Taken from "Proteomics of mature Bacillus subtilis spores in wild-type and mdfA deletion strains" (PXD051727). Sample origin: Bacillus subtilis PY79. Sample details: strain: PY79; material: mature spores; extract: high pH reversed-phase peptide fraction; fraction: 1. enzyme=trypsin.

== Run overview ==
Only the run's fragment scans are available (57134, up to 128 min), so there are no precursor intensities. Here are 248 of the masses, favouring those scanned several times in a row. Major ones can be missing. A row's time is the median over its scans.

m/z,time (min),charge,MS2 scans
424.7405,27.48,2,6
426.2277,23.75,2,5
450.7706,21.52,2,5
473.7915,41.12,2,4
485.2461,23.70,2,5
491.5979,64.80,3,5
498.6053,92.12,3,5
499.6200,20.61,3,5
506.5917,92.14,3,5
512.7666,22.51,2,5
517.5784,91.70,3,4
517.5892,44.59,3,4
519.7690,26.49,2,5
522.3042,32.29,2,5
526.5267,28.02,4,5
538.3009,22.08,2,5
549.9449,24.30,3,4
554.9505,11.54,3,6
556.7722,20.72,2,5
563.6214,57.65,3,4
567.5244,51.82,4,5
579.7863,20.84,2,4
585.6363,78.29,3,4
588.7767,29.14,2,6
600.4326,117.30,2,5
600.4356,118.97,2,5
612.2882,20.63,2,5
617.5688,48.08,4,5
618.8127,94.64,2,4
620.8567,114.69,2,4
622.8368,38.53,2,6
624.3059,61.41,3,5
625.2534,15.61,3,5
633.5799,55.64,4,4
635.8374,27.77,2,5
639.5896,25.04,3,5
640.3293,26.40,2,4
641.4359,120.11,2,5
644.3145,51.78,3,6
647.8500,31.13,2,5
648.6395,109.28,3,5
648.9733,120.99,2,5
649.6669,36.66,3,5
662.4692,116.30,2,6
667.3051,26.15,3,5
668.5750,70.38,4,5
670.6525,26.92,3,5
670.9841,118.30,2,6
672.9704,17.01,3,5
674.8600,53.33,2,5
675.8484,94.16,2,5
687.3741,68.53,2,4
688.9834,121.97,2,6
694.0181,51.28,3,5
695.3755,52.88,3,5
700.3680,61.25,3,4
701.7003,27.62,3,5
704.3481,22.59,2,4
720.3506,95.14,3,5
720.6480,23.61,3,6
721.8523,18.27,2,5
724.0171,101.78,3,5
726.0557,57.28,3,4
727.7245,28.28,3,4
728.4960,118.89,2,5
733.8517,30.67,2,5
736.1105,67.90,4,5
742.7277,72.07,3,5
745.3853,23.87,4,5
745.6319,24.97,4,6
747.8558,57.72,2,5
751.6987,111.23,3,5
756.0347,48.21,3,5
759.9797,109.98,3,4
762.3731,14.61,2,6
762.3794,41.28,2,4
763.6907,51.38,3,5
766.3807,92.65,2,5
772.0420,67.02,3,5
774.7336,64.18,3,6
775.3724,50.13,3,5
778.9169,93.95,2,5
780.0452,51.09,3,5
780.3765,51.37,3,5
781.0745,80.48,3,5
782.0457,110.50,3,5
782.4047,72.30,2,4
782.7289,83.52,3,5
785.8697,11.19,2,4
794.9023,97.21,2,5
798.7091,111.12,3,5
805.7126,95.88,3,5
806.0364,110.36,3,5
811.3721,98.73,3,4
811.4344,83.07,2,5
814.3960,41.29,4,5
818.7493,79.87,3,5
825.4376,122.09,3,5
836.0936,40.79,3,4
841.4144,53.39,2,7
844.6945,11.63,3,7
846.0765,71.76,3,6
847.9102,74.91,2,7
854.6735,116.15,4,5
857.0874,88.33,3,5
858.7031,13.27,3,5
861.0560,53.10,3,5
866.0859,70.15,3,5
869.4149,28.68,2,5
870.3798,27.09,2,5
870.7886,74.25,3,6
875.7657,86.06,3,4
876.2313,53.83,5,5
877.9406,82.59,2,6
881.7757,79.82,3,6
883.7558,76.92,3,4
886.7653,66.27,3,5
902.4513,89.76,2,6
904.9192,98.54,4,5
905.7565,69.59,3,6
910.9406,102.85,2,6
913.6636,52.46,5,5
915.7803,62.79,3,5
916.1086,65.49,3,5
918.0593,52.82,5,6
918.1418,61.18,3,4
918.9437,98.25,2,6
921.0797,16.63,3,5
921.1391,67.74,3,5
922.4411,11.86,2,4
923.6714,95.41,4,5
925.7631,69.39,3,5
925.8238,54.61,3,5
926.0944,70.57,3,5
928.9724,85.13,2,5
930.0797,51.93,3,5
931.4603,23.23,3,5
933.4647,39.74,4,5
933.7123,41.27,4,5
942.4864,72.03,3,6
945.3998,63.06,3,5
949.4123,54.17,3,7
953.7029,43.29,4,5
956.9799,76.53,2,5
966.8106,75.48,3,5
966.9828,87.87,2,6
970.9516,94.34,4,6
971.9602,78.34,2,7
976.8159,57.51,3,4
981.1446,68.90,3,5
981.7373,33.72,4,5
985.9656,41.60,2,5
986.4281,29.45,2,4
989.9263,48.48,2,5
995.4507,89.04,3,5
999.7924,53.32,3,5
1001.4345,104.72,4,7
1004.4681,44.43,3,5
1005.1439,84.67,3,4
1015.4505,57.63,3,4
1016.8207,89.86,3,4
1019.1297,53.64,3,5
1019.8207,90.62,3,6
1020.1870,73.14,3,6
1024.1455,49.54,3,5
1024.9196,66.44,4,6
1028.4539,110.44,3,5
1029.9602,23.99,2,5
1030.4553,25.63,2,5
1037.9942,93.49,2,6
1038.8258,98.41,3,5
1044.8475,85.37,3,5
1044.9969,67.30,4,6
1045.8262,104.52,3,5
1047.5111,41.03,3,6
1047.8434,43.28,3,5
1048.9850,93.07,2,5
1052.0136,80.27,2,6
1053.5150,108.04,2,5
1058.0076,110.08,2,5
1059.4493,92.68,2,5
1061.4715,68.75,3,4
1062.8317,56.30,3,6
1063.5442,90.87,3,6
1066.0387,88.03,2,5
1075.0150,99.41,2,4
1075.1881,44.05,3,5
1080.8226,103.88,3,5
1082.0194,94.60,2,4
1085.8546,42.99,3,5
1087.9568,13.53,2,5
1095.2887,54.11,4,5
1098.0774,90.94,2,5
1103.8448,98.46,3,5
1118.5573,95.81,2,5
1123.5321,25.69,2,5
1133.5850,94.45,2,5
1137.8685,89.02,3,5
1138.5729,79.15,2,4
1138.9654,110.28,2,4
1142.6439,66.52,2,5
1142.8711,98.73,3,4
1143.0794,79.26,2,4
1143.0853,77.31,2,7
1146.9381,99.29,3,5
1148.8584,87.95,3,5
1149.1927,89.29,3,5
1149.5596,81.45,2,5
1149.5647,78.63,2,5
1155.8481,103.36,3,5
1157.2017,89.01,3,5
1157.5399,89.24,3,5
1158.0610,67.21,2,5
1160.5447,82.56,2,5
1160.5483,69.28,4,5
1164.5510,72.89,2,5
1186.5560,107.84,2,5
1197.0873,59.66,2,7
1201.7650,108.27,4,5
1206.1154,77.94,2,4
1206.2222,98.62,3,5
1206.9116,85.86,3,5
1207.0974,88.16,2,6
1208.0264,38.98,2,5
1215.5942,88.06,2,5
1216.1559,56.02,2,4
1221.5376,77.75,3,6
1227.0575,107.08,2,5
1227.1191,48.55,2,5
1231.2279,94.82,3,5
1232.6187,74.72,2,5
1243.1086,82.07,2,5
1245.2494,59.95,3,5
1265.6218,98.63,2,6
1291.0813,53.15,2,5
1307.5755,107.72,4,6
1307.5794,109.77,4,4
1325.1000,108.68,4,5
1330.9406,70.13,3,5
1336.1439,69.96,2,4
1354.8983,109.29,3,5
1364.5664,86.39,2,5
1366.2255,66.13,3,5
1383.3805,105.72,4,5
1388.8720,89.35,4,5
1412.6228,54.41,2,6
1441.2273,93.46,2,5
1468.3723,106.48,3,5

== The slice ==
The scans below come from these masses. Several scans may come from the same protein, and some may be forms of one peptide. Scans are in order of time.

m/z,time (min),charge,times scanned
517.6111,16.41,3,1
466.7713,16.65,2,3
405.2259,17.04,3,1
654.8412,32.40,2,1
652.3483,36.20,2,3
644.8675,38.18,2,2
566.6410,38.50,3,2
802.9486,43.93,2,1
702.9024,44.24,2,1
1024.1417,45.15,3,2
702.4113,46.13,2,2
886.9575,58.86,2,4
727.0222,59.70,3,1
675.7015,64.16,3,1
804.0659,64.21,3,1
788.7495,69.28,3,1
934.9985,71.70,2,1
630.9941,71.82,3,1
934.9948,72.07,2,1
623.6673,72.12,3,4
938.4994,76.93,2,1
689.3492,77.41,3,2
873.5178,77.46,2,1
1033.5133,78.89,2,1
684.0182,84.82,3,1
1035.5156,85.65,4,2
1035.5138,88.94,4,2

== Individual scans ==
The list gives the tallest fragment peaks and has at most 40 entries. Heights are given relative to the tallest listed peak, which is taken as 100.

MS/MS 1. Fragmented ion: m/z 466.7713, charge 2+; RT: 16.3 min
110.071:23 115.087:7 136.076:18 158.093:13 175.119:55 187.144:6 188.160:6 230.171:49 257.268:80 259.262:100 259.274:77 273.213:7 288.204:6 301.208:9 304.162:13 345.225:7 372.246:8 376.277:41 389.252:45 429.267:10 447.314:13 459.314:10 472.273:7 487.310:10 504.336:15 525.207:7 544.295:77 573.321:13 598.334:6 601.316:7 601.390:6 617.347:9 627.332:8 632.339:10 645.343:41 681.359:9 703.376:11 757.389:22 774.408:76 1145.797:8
Ranking:
- (tmt)-AAGDTLR, very high, 99%
Source protein: Sec-independent protein translocase protein TatAy (tatAy, O05522)
Fragment assignments: y1-17 (158.093) | y1 (175.119) | cleaved tag (230.171) | a1 (273.213) | y2 (288.204) | b1 (301.208) | b2 (372.246) | y3 (389.252) | b3 (429.267) | b4 (544.295) | a5 (617.347) | b5-18 (627.332) | y6 (632.339) | b5 (645.343)

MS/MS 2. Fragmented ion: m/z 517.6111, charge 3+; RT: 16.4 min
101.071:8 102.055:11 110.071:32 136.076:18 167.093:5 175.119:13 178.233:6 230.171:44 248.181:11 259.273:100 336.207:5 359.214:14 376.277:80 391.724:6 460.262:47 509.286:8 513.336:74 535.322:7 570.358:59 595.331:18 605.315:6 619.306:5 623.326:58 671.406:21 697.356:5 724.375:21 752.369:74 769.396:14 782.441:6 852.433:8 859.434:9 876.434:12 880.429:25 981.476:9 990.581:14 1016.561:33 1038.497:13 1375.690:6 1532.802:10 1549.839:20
Ranking:
- (tmt)-ETYEQTGHK(tmt), very high, 99%
Source protein: 2,3-diketo-5-methylthiopentyl-1-phosphate enolase (mtnW, O31666)
Fragment assignments: Q immonium (101.071) | E immonium (102.055) | H immonium (110.071) | Y immonium (136.076) | cleaved tag (230.171) | y4^2+ (336.207) | b1 (359.214) | y1 (376.277) | y5-17^2+ (391.724) | b2 (460.262) | y2 (513.336) | y3 (570.358) | a3 (595.331) | b3-18 (605.315) | b3 (623.326) | y4 (671.406) | a4 (724.375) | b4 (752.369) | y5-17 (782.441) | a5 (852.433) | b5 (880.429) | b6 (981.476) | b7 (1038.497)

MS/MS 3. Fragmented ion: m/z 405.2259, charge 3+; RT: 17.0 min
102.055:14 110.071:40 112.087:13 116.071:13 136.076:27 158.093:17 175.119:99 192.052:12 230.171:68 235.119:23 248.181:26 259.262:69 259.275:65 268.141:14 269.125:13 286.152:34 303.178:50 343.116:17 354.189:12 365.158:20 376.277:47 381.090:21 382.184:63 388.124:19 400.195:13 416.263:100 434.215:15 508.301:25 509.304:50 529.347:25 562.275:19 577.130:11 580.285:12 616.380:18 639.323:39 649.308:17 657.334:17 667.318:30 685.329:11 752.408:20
Ranking:
- ENRPTSIIQR, very high, 99%
Source protein: Uncharacterized oxidoreductase YvaG (yvaG, O32229)
Fragment assignments: a1 (102.055) | R-17 immonium (112.087) | y1-17 (158.093) | y1 (175.119) | y2-17 (286.152) | y2 (303.178) | b3-18 (382.184) | b3 (400.195) | y3 (416.263) | y4 (529.347) | b5-18 (580.285) | y5 (616.380) | a6 (657.334) | b6-18 (667.318) | b6 (685.329)

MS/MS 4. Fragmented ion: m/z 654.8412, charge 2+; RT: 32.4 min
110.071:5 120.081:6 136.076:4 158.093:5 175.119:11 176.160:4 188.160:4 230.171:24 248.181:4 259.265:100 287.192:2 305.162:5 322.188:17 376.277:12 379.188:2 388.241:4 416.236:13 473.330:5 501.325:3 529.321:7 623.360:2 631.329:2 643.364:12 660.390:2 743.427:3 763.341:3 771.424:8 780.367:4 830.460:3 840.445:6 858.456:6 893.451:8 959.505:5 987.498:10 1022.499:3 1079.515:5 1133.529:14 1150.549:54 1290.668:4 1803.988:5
Ranking:
- (tmt)-GEINQSEFR, very high, 99%
Source protein: UPF0053 protein YugS (yugS, O05241)
Fragment assignments: F immonium (120.081) | y1-17 (158.093) | y1 (175.119) | cleaved tag (230.171) | b1 (287.192) | y2-17 (305.162) | y2 (322.188) | a2 (388.241) | b2 (416.236) | a3 (501.325) | b3 (529.321) | b4 (643.364) | a5 (743.427) | y6-17 (763.341) | b5 (771.424) | y6 (780.367) | a6 (830.460) | b6-18 (840.445) | b6 (858.456) | y7 (893.451) | a7 (959.505) | b7 (987.498) | y8 (1022.499)

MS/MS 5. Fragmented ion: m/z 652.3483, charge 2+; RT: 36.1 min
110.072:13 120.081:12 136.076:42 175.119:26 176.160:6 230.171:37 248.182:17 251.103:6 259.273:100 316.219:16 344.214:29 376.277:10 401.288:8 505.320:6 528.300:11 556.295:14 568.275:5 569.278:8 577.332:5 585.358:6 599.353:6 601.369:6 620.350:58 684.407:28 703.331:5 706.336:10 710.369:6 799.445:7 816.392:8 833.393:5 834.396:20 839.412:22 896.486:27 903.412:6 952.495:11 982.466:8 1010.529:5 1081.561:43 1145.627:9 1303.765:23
Ranking:
- (tmt)-NPDM(ox)AELIR, very high, 99%
Source protein: Argininosuccinate lyase (argH, O34858)
Fragment assignments: y1 (175.119) | cleaved tag (230.171) | a1 (316.219) | b1 (344.214) | y3 (401.288) | a3 (528.300) | b3 (556.295) | y5 (601.369) | precursor-64^2+ (620.350) | y6-64 (684.407) | b4 (703.331) | b5-64 (710.369) | b6-64 (839.412) | y8-64 (896.486) | b6 (903.412) | b7-64 (952.495)

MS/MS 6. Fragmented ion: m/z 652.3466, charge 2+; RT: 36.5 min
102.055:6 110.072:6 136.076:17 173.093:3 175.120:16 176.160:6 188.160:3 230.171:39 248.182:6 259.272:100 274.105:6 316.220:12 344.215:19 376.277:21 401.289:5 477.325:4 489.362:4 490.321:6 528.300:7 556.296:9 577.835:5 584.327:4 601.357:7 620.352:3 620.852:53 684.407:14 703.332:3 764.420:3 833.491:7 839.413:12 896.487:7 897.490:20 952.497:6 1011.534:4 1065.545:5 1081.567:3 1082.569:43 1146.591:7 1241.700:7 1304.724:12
The same precursor as scan 5 and at about the same time. Shared peaks include scan 5's b1, b3, b4, y1 and y3.
Ranking:
- (tmt)-NPDM(ox)AELIR, very high, 99%
Source protein: Argininosuccinate lyase (argH, O34858)
Fragment assignments: E immonium (102.055) | y1 (175.120) | cleaved tag (230.171) | a1 (316.220) | b1 (344.215) | y3 (401.289) | a3 (528.300) | b3 (556.296) | precursor-64^2+ (620.352) | y6-64 (684.407) | b4 (703.332) | b6-64 (839.413) | y8-64 (896.487) | b7-64 (952.497)

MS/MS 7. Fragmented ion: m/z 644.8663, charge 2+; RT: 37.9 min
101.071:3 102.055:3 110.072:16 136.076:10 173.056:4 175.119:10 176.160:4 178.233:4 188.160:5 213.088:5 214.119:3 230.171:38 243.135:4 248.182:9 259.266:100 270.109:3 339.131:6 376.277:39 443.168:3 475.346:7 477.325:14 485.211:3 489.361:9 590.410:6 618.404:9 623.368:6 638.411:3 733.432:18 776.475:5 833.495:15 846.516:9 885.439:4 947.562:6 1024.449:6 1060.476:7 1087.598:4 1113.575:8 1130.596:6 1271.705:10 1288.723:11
Ranking:
- VNQTIDELK(tmt), very high, 99%
Source protein: Uncharacterized oxidoreductase YvaG (yvaG, O32229)
Fragment assignments: Q immonium (101.071) | E immonium (102.055) | b2 (214.119) | cleaved tag (230.171) | y1 (376.277) | y2 (489.361) | y3 (618.404) | y4 (733.432) | y5 (846.516) | y6 (947.562)

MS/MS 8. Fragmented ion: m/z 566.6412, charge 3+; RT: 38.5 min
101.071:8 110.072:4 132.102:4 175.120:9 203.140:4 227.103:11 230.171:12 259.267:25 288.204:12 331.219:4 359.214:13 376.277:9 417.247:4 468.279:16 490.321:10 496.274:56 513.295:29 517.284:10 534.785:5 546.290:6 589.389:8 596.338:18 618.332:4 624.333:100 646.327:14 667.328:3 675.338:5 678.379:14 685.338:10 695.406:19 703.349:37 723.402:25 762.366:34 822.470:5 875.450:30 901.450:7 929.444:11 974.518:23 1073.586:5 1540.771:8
Ranking:
- (tmt)-EHQVVISEEELR as its M+1 isotope, very high, 99%
Source protein: UPF0053 protein YugS (yugS, O05241)
Fragment assignments: Q immonium (101.071) | H immonium (110.072) | y1 (175.120) | cleaved tag (230.171) | y2 (288.204) | a1 (331.219) | b1 (359.214) | y3 (417.247) | b6^2+ (468.279) | b2 (496.274) | y4 (546.290) | a3 (596.338) | b3 (624.333) | y5 (675.338) | a4 (695.406) | b4 (723.402) | y6 (762.366) | b5 (822.470) | y7 (875.450) | y8 (974.518) | y9 (1073.586)

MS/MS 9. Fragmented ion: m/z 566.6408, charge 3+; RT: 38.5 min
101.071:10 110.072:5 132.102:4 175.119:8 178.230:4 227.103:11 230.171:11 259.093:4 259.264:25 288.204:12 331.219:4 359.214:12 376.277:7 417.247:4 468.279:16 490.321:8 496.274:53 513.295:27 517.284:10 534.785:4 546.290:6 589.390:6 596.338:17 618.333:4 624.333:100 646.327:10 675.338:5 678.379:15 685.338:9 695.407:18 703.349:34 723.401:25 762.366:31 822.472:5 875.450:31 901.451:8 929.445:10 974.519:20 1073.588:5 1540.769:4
Ranking:
- (tmt)-EHQVVISEEELR as its M+1 isotope, very high, 99%
Source protein: UPF0053 protein YugS (yugS, O05241)
Fragment assignments: Q immonium (101.071) | H immonium (110.072) | y1 (175.119) | cleaved tag (230.171) | int(EE) (259.093) | y2 (288.204) | a1 (331.219) | b1 (359.214) | y3 (417.247) | b6^2+ (468.279) | b2 (496.274) | y4 (546.290) | a3 (596.338) | b3 (624.333) | y5 (675.338) | a4 (695.407) | b4 (723.401) | y6 (762.366) | b5 (822.472) | y7 (875.450) | y8 (974.519) | y9 (1073.588)

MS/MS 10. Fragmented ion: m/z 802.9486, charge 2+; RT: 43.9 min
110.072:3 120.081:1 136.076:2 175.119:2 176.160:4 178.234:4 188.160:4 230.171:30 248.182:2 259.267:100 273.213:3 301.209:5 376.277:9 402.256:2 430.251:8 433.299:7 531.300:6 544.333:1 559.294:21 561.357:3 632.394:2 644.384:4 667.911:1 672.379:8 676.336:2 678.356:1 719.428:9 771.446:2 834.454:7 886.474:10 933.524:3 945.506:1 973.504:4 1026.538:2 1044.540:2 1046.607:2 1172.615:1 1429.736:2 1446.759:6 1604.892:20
Ranking:
- (tmt)-AEEIVDSAQGK(tmt), very high, 99%
Source protein: ATP phosphoribosyltransferase regulatory subunit (hisZ, O34459)
Fragment assignments: cleaved tag (230.171) | a1 (273.213) | b1 (301.209) | y1 (376.277) | a2 (402.256) | b2 (430.251) | y2 (433.299) | a3 (531.300) | y3-17 (544.333) | b3 (559.294) | y3 (561.357) | y4 (632.394) | a4 (644.384) | b4 (672.379) | y5 (719.428) | b5 (771.446) | y6 (834.454) | b6 (886.474) | y7 (933.524) | a7 (945.506) | b7 (973.504) | b8-18 (1026.538) | b8 (1044.540) | y8 (1046.607) | precursor (1604.892)

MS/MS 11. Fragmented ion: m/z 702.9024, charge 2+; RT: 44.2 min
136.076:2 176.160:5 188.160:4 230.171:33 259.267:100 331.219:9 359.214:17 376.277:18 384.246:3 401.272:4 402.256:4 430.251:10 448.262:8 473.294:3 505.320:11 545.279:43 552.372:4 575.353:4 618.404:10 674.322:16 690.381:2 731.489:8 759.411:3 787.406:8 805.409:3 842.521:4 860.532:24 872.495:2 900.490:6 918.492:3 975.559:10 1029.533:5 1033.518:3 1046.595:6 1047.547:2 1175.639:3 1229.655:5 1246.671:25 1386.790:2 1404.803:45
Ranking:
- (tmt)-EAN(deam)EILEK(tmt), very high, 99%
Source protein: Alanine racemase 2 (alr2, P94494)
Fragment assignments: cleaved tag (230.171) | a1 (331.219) | b1 (359.214) | y1 (376.277) | a2 (402.256) | b2 (430.251) | y2 (505.320) | b3 (545.279) | y3 (618.404) | b4 (674.322) | y4 (731.489) | a5 (759.411) | b5 (787.406) | y5-18 (842.521) | y5 (860.532) | a6 (872.495) | b6 (900.490) | y6 (975.559) | b7 (1029.533) | y7 (1046.595) | precursor (1404.803)

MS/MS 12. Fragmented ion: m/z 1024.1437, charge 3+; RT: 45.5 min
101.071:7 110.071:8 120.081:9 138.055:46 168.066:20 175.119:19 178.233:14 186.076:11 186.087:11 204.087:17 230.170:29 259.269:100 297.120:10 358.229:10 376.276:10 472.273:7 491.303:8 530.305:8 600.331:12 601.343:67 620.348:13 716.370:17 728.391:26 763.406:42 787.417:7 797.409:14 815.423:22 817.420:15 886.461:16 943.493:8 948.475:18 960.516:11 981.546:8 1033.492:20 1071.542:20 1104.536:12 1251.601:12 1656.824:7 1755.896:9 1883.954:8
Ranking: unknown
Some peaks fit a peptide that may have been co-isolated: (tmt)-QNQQSAGQQGQFGTEFASETDAQQVR [z=3] - y1 (175.119) | b2 (472.273) | y4 (530.305) | b3 (600.331) | y5 (601.343) | y6 (716.370) | b4 (728.391) | b5 (815.423) | y7 (817.420) | b6 (886.461) | y9 (1033.492) | b8 (1071.542) | y11 (1251.601)

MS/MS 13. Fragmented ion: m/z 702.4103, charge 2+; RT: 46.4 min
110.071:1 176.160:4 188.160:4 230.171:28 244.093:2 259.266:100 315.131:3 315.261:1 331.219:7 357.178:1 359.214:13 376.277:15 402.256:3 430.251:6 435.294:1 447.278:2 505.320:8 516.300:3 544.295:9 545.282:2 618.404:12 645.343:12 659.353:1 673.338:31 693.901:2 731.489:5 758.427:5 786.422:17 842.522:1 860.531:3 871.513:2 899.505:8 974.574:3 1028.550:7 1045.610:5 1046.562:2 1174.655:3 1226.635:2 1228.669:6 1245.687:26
Relative to scan 11, this peptide measures about 0.98 Da lighter. Recurring here: scan 11's b1, b2, y1, y2, y3, y4 and y5. Shifted by that mass: that scan's b3 to 544.295, b4 to 673.338, b5 to 786.422, b6 to 899.505, b7 to 1028.550.
Ranking:
- (tmt)-EANEILEK(tmt), very high, 99%
Source protein: Alanine racemase 2 (alr2, P94494)
Fragment assignments: cleaved tag (230.171) | int(NE) (244.093) | int(ANE) (315.131) | a1 (331.219) | int(NEI) (357.178) | b1 (359.214) | y1 (376.277) | a2 (402.256) | b2 (430.251) | y2 (505.320) | a3 (516.300) | b3 (544.295) | y3 (618.404) | a4 (645.343) | b4 (673.338) | precursor-17^2+ (693.901) | y4 (731.489) | a5 (758.427) | b5 (786.422) | y5-18 (842.522) | y5 (860.531) | a6 (871.513) | b6 (899.505) | y6 (974.574) | b7 (1028.550) | y7 (1045.610)

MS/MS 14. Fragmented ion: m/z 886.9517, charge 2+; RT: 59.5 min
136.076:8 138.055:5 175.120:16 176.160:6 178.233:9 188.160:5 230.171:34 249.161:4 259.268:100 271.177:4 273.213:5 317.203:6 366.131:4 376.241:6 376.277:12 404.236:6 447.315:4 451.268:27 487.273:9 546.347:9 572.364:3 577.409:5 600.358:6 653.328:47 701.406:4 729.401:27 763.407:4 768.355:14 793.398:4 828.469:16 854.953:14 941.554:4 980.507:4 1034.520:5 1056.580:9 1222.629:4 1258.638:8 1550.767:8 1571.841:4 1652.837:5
Ranking:
- (tmt)-SSM(ox)IEVLN(deam)SDYIR, very high, 99%
Source protein: Oligopeptide transport system permease protein OppB (oppB, P24138)
Fragment assignments: Y immonium (136.076) | y1 (175.120) | cleaved tag (230.171) | y2-17 (271.177) | b1 (317.203) | int(SDY) (366.131) | a2 (376.241) | b2 (404.236) | y3 (451.268) | b3-64 (487.273) | b4-64 (600.358) | y5 (653.328) | b5-64 (729.401) | y6 (768.355) | b5 (793.398) | b6-64 (828.469) | precursor-64^2+ (854.953) | b7-64 (941.554) | y8 (980.507) | b8-64 (1056.580) | y10 (1222.629) | b10-64 (1258.638)

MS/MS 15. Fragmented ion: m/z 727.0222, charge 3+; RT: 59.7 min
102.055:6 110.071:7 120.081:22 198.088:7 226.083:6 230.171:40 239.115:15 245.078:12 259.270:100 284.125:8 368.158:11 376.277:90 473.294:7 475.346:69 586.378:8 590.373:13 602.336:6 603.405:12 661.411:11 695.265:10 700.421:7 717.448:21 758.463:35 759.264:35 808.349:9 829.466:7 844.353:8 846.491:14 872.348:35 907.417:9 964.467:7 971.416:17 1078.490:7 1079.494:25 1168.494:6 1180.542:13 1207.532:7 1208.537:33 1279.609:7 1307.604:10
Ranking:
- THEM(ox)EDLVNTFENQVK(tmt), very high, 99%
Source protein: Glycerol-3-phosphate dehydrogenase [NAD(P)+] (gpsA, P46919)
Fragment assignments: E immonium (102.055) | H immonium (110.071) | F immonium (120.081) | cleaved tag (230.171) | b2 (239.115) | int(ED) (245.078) | b3 (368.158) | y1 (376.277) | y2 (475.346) | y3-17 (586.378) | y3 (603.405) | b6-64 (695.265) | y4-17 (700.421) | y4 (717.448) | b6 (759.264) | b7-64 (808.349) | y5-17 (829.466) | b14-17^2+ (844.353) | y5 (846.491) | b7 (872.348) | b8-64 (907.417) | b8 (971.416) | b10-18 (1168.494)

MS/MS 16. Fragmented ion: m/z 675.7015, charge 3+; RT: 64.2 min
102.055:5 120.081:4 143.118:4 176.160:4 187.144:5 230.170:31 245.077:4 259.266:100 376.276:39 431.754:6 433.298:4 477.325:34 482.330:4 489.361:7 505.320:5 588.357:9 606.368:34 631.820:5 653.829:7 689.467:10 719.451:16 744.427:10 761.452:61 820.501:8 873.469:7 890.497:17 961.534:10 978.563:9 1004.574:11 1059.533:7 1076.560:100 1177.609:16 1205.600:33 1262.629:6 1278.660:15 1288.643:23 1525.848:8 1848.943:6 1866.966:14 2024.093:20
Ranking:
- (tmt)-RLFDEADETLETK(tmt), very high, 99%
Source protein: Malonyl CoA-acyl carrier protein transacylase (fabD, P71019)
Fragment assignments: E immonium (102.055) | F immonium (120.081) | cleaved tag (230.170) | int(DE) (245.077) | y1 (376.276) | y2 (477.325) | b2-17 (482.330) | y3-18 (588.357) | y3 (606.368) | b9^2+ (653.829) | y4 (719.451) | b4-17 (744.427) | b4 (761.452) | y5 (820.501) | b5-17 (873.469) | b5 (890.497) | b6 (961.534) | b7-17 (1059.533) | b7 (1076.560) | a8 (1177.609) | b8 (1205.600) | b9-18 (1288.643)

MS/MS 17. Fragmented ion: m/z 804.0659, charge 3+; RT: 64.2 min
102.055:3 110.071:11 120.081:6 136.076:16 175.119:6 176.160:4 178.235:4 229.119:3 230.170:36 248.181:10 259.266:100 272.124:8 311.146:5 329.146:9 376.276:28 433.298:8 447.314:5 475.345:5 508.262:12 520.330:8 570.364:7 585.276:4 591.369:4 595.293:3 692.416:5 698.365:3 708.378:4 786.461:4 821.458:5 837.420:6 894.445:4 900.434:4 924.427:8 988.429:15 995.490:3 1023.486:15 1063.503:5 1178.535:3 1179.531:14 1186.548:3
Ranking:
- (tmt)-THEM(ox)EDLVN(deam)TFEN(deam)QVK(tmt), very low, 25%
- (tmt)-THEM(ox)EDLVN(deam)TFENQ(deam)VK(tmt), very low, 10%
- (tmt)-THEM(ox)EDLVNTFEN(deam)Q(deam)VK(tmt), very low, 5%
Source protein: Glycerol-3-phosphate dehydrogenase [NAD(P)+] (gpsA, P46919), if the peptide is right
Fragment assignments (first sequence): E immonium (102.055) | H immonium (110.071) | F immonium (120.081) | cleaved tag (230.170) | y1 (376.276) | y2 (475.345) | b6-64 (924.427) | b6 (988.429)

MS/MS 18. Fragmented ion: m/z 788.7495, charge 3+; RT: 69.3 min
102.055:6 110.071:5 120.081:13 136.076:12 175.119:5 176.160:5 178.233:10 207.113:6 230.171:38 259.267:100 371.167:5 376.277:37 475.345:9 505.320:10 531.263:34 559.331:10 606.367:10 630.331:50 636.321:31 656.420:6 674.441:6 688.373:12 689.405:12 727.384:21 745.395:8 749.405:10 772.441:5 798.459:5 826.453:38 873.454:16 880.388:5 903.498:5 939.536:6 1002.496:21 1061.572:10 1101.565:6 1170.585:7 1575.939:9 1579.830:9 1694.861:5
Ranking:
- (tmt)-DADVPVISNVSADVM(ox)TEK(tmt), high, 90%
Source protein: Malonyl CoA-acyl carrier protein transacylase (fabD, P71019)
Fragment assignments: E immonium (102.055) | cleaved tag (230.171) | y1 (376.277) | y2 (505.320) | b3 (531.263) | y3 (606.367) | b4 (630.331) | y4-64 (689.405) | b5 (727.384) | a6 (798.459) | b6 (826.453) | y6-64 (903.498) | b7 (939.536) | y8-64 (1061.572)

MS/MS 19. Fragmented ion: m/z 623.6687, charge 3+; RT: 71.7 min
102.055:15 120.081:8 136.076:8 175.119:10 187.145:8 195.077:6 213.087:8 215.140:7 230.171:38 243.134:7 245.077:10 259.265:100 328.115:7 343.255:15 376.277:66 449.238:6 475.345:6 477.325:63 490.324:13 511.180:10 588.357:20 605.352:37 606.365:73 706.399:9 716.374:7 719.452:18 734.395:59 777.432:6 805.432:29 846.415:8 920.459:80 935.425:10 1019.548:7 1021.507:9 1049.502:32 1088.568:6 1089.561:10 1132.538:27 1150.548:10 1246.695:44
Compared with scan 16, this peptide measures about 156.10 Da lighter. Recurring here: that scan's y1, y2, y3 and y4. Moved by the same mass: that scan's b4 to 605.352 (b3 here), b5 to 734.395 (b4 here), b6 to 805.432 (b5 here), b7 to 920.459 (b6 here), b8 to 1049.502 (b7 here).
Ranking:
- (tmt)-LFDEADETLETK(tmt), very high, 99%
Source protein: Malonyl CoA-acyl carrier protein transacylase (fabD, P71019)
Fragment assignments: E immonium (102.055) | F immonium (120.081) | int(TL-28) (187.145) | int(TL) (215.140) | cleaved tag (230.171) | int(LE) (243.134) | int(DE) (245.077) | b1 (343.255) | y1 (376.277) | y2 (477.325) | b2 (490.324) | y3-18 (588.357) | b3 (605.352) | y3 (606.365) | a4 (706.399) | y4 (719.452) | b4 (734.395) | a5 (777.432) | b5 (805.432) | b6 (920.459) | a7 (1021.507) | b7 (1049.502) | b8-18 (1132.538) | b8 (1150.548)

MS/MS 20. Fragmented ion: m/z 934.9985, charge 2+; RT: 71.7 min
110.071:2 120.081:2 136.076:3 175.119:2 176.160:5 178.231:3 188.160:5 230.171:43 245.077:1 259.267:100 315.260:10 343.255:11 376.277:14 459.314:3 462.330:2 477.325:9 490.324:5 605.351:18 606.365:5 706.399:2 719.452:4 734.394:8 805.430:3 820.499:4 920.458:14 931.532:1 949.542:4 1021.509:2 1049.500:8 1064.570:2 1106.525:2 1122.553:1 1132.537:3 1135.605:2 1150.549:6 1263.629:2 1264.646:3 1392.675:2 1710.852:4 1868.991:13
Same neutral mass as scan 19, in a different charge state and at about the same time. The peaks in common include scan 19's b5, b6, b7, b8, y1, y2, y3 and y4.
Ranking:
- (tmt)-LFDEADETLETK(tmt), very high, 99%
Source protein: Malonyl CoA-acyl carrier protein transacylase (fabD, P71019)
Fragment assignments: F immonium (120.081) | cleaved tag (230.171) | int(DE) (245.077) | a1 (315.260) | b1 (343.255) | y1 (376.277) | y2-18 (459.314) | a2 (462.330) | y2 (477.325) | b2 (490.324) | b3 (605.351) | y3 (606.365) | a4 (706.399) | y4 (719.452) | b4 (734.394) | b5 (805.430) | y5 (820.499) | b6 (920.458) | y6-18 (931.532) | y6 (949.542) | a7 (1021.509) | b7 (1049.500) | y7 (1064.570) | a8 (1122.553) | b8-18 (1132.537) | y8 (1135.605) | b8 (1150.549) | b9 (1263.629) | y9 (1264.646) | b10 (1392.675) | precursor (1868.991)

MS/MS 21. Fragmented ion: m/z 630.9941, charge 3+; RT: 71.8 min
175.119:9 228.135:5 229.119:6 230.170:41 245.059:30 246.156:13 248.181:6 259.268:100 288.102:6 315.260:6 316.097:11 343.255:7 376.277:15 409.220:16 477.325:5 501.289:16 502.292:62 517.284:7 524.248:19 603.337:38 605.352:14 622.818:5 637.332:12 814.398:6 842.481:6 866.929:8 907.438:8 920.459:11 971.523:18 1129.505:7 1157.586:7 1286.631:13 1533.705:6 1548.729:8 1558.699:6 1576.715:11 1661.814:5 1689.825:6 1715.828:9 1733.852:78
Against scan 19, this peptide measures about 21.98 Da heavier. Recurring here: scan 19's b1, b3, b6, y1 and y2.
Ranking:
- (tmt)-LFDEADETLETK(tmt) and a sodium ion in place of a proton (+21.982 Da), position not fixed by the fragments, high, 90%
Source protein: Malonyl CoA-acyl carrier protein transacylase (fabD, P71019)
Fragment assignments: cleaved tag (230.170) | a1 (315.260) | b1 (343.255) | y1 (376.277) | y2 (477.325) | b3 (605.352) | b6 (920.459) | y6 (971.523) | y8 (1157.586) | y9 (1286.631) | y11 (1548.729)

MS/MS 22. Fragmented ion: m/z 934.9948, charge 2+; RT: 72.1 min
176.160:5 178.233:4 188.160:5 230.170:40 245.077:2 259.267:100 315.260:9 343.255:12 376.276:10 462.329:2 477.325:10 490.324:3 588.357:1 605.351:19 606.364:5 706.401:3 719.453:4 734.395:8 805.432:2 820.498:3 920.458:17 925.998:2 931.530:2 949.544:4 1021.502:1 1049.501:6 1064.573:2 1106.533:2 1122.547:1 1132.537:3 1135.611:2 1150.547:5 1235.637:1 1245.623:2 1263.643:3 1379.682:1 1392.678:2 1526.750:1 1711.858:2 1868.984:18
Same precursor as scan 20 and at about the same time. Shared peaks include that scan's y1, y2, y3, y4, y5, y6, y7 and y8.
Ranking:
- (tmt)-LFDEADETLETK(tmt), very high, 99%
Source protein: Malonyl CoA-acyl carrier protein transacylase (fabD, P71019)
Fragment assignments: cleaved tag (230.170) | int(DE) (245.077) | a1 (315.260) | b1 (343.255) | y1 (376.276) | a2 (462.329) | y2 (477.325) | b2 (490.324) | y3-18 (588.357) | b3 (605.351) | y3 (606.364) | a4 (706.401) | y4 (719.453) | b4 (734.395) | b5 (805.432) | y5 (820.498) | b6 (920.458) | precursor-18^2+ (925.998) | y6-18 (931.530) | y6 (949.544) | a7 (1021.502) | b7 (1049.501) | y7 (1064.573) | b8-18 (1132.537) | y8 (1135.611) | b8 (1150.547) | a9 (1235.637) | b9-18 (1245.623) | b9 (1263.643) | y10 (1379.682) | b10 (1392.678) | y11 (1526.750) | precursor (1868.984)

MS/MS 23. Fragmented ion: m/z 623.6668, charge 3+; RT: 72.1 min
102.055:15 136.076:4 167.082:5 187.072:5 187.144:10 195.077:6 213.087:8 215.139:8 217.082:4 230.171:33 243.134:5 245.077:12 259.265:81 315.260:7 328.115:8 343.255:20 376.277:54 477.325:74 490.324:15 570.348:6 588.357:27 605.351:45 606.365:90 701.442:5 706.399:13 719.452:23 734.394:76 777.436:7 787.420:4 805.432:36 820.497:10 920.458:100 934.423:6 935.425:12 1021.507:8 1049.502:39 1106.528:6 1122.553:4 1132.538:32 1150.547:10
The same neutral mass as scan 22, at another charge and at about the same time. Shared peaks include scan 22's b6, b7, b8, y1, y2, y3, y4 and y5.
Ranking:
- (tmt)-LFDEADETLETK(tmt), very high, 99%
Source protein: Malonyl CoA-acyl carrier protein transacylase (fabD, P71019)
Fragment assignments: E immonium (102.055) | int(AD) (187.072) | int(TL-28) (187.144) | int(TL) (215.139) | int(DE-28) (217.082) | cleaved tag (230.171) | int(LE) (243.134) | int(DE) (245.077) | a1 (315.260) | b1 (343.255) | y1 (376.277) | y2 (477.325) | b2 (490.324) | y3-18 (588.357) | b3 (605.351) | y3 (606.365) | y4-18 (701.442) | a4 (706.399) | y4 (719.452) | b4 (734.394) | a5 (777.436) | b5-18 (787.420) | b5 (805.432) | y5 (820.497) | b6 (920.458) | a7 (1021.507) | b7 (1049.502) | a8 (1122.553) | b8-18 (1132.538) | b8 (1150.547)

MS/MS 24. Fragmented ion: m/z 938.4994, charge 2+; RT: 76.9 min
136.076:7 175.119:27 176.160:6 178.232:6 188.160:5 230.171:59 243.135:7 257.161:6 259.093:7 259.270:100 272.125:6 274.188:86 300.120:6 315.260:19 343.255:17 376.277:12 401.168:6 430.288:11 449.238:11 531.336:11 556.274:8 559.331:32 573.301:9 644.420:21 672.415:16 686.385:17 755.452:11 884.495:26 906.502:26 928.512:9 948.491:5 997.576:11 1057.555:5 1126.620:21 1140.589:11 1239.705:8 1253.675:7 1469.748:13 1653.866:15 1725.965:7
Ranking:
- (tmt)-ISEIM(ox)EIELPSDVR, very high, 99%
Source protein: Glycerol-3-phosphate dehydrogenase [NAD(P)+] (gpsA, P46919)
Fragment assignments: y1 (175.119) | cleaved tag (230.171) | int(EI) (243.135) | y2-17 (257.161) | y2 (274.188) | int(PSD) (300.120) | a1 (315.260) | b1 (343.255) | b2 (430.288) | a3 (531.336) | y5-17 (556.274) | b3 (559.331) | y5 (573.301) | a4 (644.420) | b4 (672.415) | y6 (686.385) | b5-64 (755.452) | b6-64 (884.495) | precursor-64^2+ (906.502) | y8 (928.512) | b6 (948.491) | b7-64 (997.576) | y9 (1057.555) | b8-64 (1126.620) | y10-64 (1140.589) | b9-64 (1239.705) | y11-64 (1253.675) | y13-64 (1469.748)

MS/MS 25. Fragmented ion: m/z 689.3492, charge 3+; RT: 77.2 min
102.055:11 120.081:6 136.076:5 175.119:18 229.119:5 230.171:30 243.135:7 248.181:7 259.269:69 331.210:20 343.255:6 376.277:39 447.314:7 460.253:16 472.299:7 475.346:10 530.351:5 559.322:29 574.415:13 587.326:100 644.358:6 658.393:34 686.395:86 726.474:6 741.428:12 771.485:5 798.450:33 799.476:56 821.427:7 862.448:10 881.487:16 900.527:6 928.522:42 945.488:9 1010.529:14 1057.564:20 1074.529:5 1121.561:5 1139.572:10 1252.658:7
Ranking:
- (tmt)-LEDVLEEM(ox)GM(ox)VVEGVR, very high, 99%
Source protein: Glycerol-3-phosphate dehydrogenase [NAD(P)+] (gpsA, P46919)
Fragment assignments: E immonium (102.055) | y1 (175.119) | int(VE) (229.119) | cleaved tag (230.171) | int(LE) (243.135) | y3 (331.210) | b1 (343.255) | y4 (460.253) | b2 (472.299) | y5 (559.322) | b3 (587.326) | y6 (658.393) | b4 (686.395) | y7-64 (741.428) | a5 (771.485) | y8-64 (798.450) | b5 (799.476) | y8 (862.448) | a6 (900.527) | b6 (928.522) | y9-64 (945.488) | b7 (1057.564) | y10-64 (1074.529)

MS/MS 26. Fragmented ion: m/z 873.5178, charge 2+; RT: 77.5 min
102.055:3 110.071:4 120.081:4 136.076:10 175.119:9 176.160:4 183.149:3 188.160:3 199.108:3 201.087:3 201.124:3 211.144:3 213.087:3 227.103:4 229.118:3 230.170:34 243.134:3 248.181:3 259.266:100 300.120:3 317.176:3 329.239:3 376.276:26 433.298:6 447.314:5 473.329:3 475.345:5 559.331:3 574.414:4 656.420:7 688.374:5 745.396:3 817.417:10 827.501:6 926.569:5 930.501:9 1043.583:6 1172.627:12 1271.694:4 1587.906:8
Ranking:
- (tmt)-TK(succ)EELLEVVK(tmt), high, 90%
Source protein: Alanine racemase 2 (alr2, P94494)
Fragment assignments: E immonium (102.055) | cleaved tag (230.170) | y1 (376.276) | y2 (475.345) | b2 (559.331) | y3 (574.414) | b3 (688.374) | b4 (817.417) | b5 (930.501) | b6 (1043.583) | b7 (1172.627) | b8 (1271.694)

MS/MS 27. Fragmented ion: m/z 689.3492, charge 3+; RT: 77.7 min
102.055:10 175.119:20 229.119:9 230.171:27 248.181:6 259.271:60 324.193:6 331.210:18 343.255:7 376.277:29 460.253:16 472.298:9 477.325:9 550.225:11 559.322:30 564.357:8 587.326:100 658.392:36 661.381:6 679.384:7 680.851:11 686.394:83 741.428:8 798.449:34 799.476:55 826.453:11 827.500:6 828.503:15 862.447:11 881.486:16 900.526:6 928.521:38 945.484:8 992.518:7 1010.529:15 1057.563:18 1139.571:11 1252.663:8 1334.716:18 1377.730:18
The same precursor as scan 25. The peaks in common include that scan's b6, b7, y1, y3, y4, y5, y6 and y8.
Ranking:
- (tmt)-LEDVLEEM(ox)GM(ox)VVEGVR, very high, 99%
Source protein: Glycerol-3-phosphate dehydrogenase [NAD(P)+] (gpsA, P46919)
Fragment assignments: E immonium (102.055) | y1 (175.119) | int(VE) (229.119) | cleaved tag (230.171) | y3 (331.210) | b1 (343.255) | y4 (460.253) | b2 (472.298) | y5 (559.322) | b3 (587.326) | y6 (658.392) | b4 (686.394) | y7-64 (741.428) | y8-64 (798.449) | b5 (799.476) | y8 (862.447) | a6 (900.526) | b6 (928.521) | y9-64 (945.484) | b7 (1057.563)

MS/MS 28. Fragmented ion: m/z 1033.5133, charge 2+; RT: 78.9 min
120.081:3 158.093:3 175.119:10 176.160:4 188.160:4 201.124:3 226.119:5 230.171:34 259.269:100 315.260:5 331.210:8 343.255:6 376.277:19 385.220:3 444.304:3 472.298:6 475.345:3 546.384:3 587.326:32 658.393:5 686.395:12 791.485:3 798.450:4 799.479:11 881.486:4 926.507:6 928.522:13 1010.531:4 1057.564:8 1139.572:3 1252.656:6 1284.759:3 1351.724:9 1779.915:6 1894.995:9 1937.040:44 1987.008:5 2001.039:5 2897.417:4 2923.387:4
The same neutral mass as scan 25, at another charge, but 2 min later. Shared peaks include that scan's b3, b4, b5, b6, b7, y1, y3 and y6.
Ranking:
- (tmt)-LEDVLEEM(ox)GM(ox)VVEGVR, high, 90%
Source protein: Glycerol-3-phosphate dehydrogenase [NAD(P)+] (gpsA, P46919)
Fragment assignments: y1-17 (158.093) | y1 (175.119) | cleaved tag (230.171) | a1 (315.260) | y3 (331.210) | b1 (343.255) | a2 (444.304) | b2 (472.298) | b3 (587.326) | y6 (658.393) | b4 (686.395) | y8-64 (798.450) | b5 (799.479) | b6 (928.522) | b7 (1057.564)

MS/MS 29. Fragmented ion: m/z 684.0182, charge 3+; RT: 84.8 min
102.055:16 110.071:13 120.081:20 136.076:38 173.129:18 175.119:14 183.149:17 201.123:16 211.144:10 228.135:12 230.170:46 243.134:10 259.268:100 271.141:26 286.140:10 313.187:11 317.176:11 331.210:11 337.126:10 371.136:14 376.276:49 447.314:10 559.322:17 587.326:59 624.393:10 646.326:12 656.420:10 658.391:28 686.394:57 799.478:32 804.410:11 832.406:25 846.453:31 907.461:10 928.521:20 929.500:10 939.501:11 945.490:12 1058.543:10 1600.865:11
Against scan 28, this peptide measures about 15.98 Da lighter. Recurring here: that scan's b3, b4, b5, b6, y1, y3 and y6.
Ranking:
- (tmt)-LEDVLEEM(ox)GMVVEGVR, very high, 98%
Source protein: Glycerol-3-phosphate dehydrogenase [NAD(P)+] (gpsA, P46919)
Fragment assignments: E immonium (102.055) | y1 (175.119) | cleaved tag (230.170) | int(VEG) (286.140) | y3 (331.210) | y5 (559.322) | b3 (587.326) | y6 (658.391) | b4 (686.394) | b5 (799.478) | y8 (846.453) | b6 (928.521)

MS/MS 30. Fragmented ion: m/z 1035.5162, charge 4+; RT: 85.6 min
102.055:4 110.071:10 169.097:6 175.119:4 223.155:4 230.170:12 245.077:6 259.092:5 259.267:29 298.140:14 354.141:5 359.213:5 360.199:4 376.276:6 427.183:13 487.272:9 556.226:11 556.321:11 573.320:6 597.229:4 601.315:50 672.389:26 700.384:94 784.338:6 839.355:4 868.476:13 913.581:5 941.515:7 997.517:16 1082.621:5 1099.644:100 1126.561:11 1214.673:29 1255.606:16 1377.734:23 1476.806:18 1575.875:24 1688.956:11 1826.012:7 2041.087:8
Ranking:
- (tmt)-EQNVPAEEEIDELENESEHIVVYDGEK(tmt)PVGAGR, very high, 99%
Source protein: Uncharacterized N-acetyltransferase YjcF (yjcF, O31628)
Fragment assignments: E immonium (102.055) | H immonium (110.071) | int(PA) (169.097) | y1 (175.119) | cleaved tag (230.170) | int(DE) (245.077) | int(EE) (259.092) | int(PAE) (298.140) | int(SEH) (354.141) | b1 (359.213) | y4 (360.199) | int(PAEE) (427.183) | b2 (487.272) | int(PAEEE) (556.226) | y6 (556.321) | a3 (573.320) | b3 (601.315) | a4 (672.389) | b4 (700.384) | b6 (868.476) | y7 (913.581) | b7 (997.517) | y9-17 (1082.621) | y9 (1099.644) | b8 (1126.561) | y10 (1214.673) | b9 (1255.606) | y11 (1377.734) | y12 (1476.806) | y13 (1575.875) | y14 (1688.956) | y15 (1826.012)

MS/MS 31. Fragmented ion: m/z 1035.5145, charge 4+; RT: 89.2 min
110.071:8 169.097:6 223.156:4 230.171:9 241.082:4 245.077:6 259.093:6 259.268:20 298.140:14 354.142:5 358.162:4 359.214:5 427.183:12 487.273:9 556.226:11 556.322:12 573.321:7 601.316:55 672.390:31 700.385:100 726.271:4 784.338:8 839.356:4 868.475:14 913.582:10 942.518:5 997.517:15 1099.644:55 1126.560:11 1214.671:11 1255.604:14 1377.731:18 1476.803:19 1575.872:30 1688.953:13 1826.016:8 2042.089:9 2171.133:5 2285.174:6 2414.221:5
Same precursor as scan 30, but 4 min later. The peaks in common include that scan's y7, y9, y10, y11, y12, y13, y14 and y15.
Ranking:
- (tmt)-EQNVPAEEEIDELENESEHIVVYDGEK(tmt)PVGAGR, very high, 99%
Source protein: Uncharacterized N-acetyltransferase YjcF (yjcF, O31628)
Fragment assignments: H immonium (110.071) | int(PA) (169.097) | cleaved tag (230.171) | int(EE-18) (241.082) | int(DE) (245.077) | int(EE) (259.093) | int(PAE) (298.140) | int(SEH) (354.142) | int(EID) (358.162) | b1 (359.214) | int(PAEE) (427.183) | b2 (487.273) | int(PAEEE) (556.226) | y6 (556.322) | a3 (573.321) | b3 (601.316) | a4 (672.390) | b4 (700.385) | b6 (868.475) | y7 (913.582) | b7 (997.517) | y9 (1099.644) | b8 (1126.560) | y10 (1214.671) | b9 (1255.604) | y11 (1377.731) | y12 (1476.803) | y13 (1575.872) | y14 (1688.953) | y15 (1826.016) | y17 (2042.089) | y18 (2171.133) | y19 (2285.174) | y20 (2414.221)

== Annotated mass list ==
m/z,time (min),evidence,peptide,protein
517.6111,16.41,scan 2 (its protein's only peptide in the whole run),(tmt)-ETYEQTGHK(tmt),mtnW (rests on one peptide)
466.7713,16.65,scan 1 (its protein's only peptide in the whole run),(tmt)-AAGDTLR,tatAy (rests on one peptide)
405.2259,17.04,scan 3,ENRPTSIIQR,yvaG
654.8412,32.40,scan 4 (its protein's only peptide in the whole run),(tmt)-GEINQSEFR,yugS (rests on one peptide)
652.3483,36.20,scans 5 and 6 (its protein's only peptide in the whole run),(tmt)-NPDM(ox)AELIR,argH (rests on one peptide)
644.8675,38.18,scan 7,VNQTIDELK(tmt),yvaG
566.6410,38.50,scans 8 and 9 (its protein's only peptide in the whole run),(tmt)-EHQVVISEEELR as its M+1 isotope,yugS (rests on one peptide)
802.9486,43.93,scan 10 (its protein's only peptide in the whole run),(tmt)-AEEIVDSAQGK(tmt),hisZ (rests on one peptide)
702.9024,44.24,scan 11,(tmt)-EAN(deam)EILEK(tmt),alr2
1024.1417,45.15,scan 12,not assigned,-
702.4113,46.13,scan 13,(tmt)-EANEILEK(tmt),alr2
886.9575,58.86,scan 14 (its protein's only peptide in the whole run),(tmt)-SSM(ox)IEVLN(deam)SDYIR,oppB (rests on one peptide)
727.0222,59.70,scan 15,THEM(ox)EDLVNTFENQVK(tmt),gpsA
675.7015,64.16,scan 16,(tmt)-RLFDEADETLETK(tmt),fabD
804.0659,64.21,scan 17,(tmt)-THEM(ox)EDLVN(deam)TFEN(deam)QVK(tmt) (only a guess),"gpsA, if the peptide is right"
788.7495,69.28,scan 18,(tmt)-DADVPVISNVSADVM(ox)TEK(tmt),fabD
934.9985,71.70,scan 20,(tmt)-LFDEADETLETK(tmt),fabD
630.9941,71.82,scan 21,"(tmt)-LFDEADETLETK(tmt) plus a sodium ion in place of a proton (+21.982 Da), site not determined",fabD
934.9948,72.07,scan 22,(tmt)-LFDEADETLETK(tmt),fabD
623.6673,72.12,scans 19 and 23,(tmt)-LFDEADETLETK(tmt),fabD
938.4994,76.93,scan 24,(tmt)-ISEIM(ox)EIELPSDVR,gpsA
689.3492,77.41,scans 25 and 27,(tmt)-LEDVLEEM(ox)GM(ox)VVEGVR,gpsA
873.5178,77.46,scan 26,(tmt)-TK(succ)EELLEVVK(tmt),alr2
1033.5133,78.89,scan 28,(tmt)-LEDVLEEM(ox)GM(ox)VVEGVR,gpsA
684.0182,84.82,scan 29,(tmt)-LEDVLEEM(ox)GMVVEGVR,gpsA
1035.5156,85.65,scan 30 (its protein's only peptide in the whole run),(tmt)-EQNVPAEEEIDELENESEHIVVYDGEK(tmt)PVGAGR,yjcF (rests on one peptide)
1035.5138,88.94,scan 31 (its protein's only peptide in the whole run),(tmt)-EQNVPAEEEIDELENESEHIVVYDGEK(tmt)PVGAGR,yjcF (rests on one peptide)

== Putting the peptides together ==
- Scans 3 and 7: 2 peptides of Uncharacterized oxidoreductase YvaG (yvaG, O32229). These scans cover residues 44-52 and 217-226 of its 264 residues.
- Scans 4, 8 and 9: 2 peptides of UPF0053 protein YugS (yugS, O05241). These scans cover residues 174-185 and 195-203 of its 429 residues.
- Scans 11, 13 and 26: 2 peptides of Alanine racemase 2 (alr2, P94494). These scans cover residues 113-120 and 144-153 of its 394 residues.
- Scans 15, 24, 25, 27, 28 and 29: 3 peptides of Glycerol-3-phosphate dehydrogenase [NAD(P)+] (gpsA, P46919). These scans cover residues 116-129, 270-285 and 330-345 of its 345 residues. Scan 17 may belong here too.
- Scans 16, 18, 19, 20, 21, 22 and 23: 3 peptides of Malonyl CoA-acyl carrier protein transacylase (fabD, P71019). These scans cover residues 31-43 and 223-240 of its 317 residues.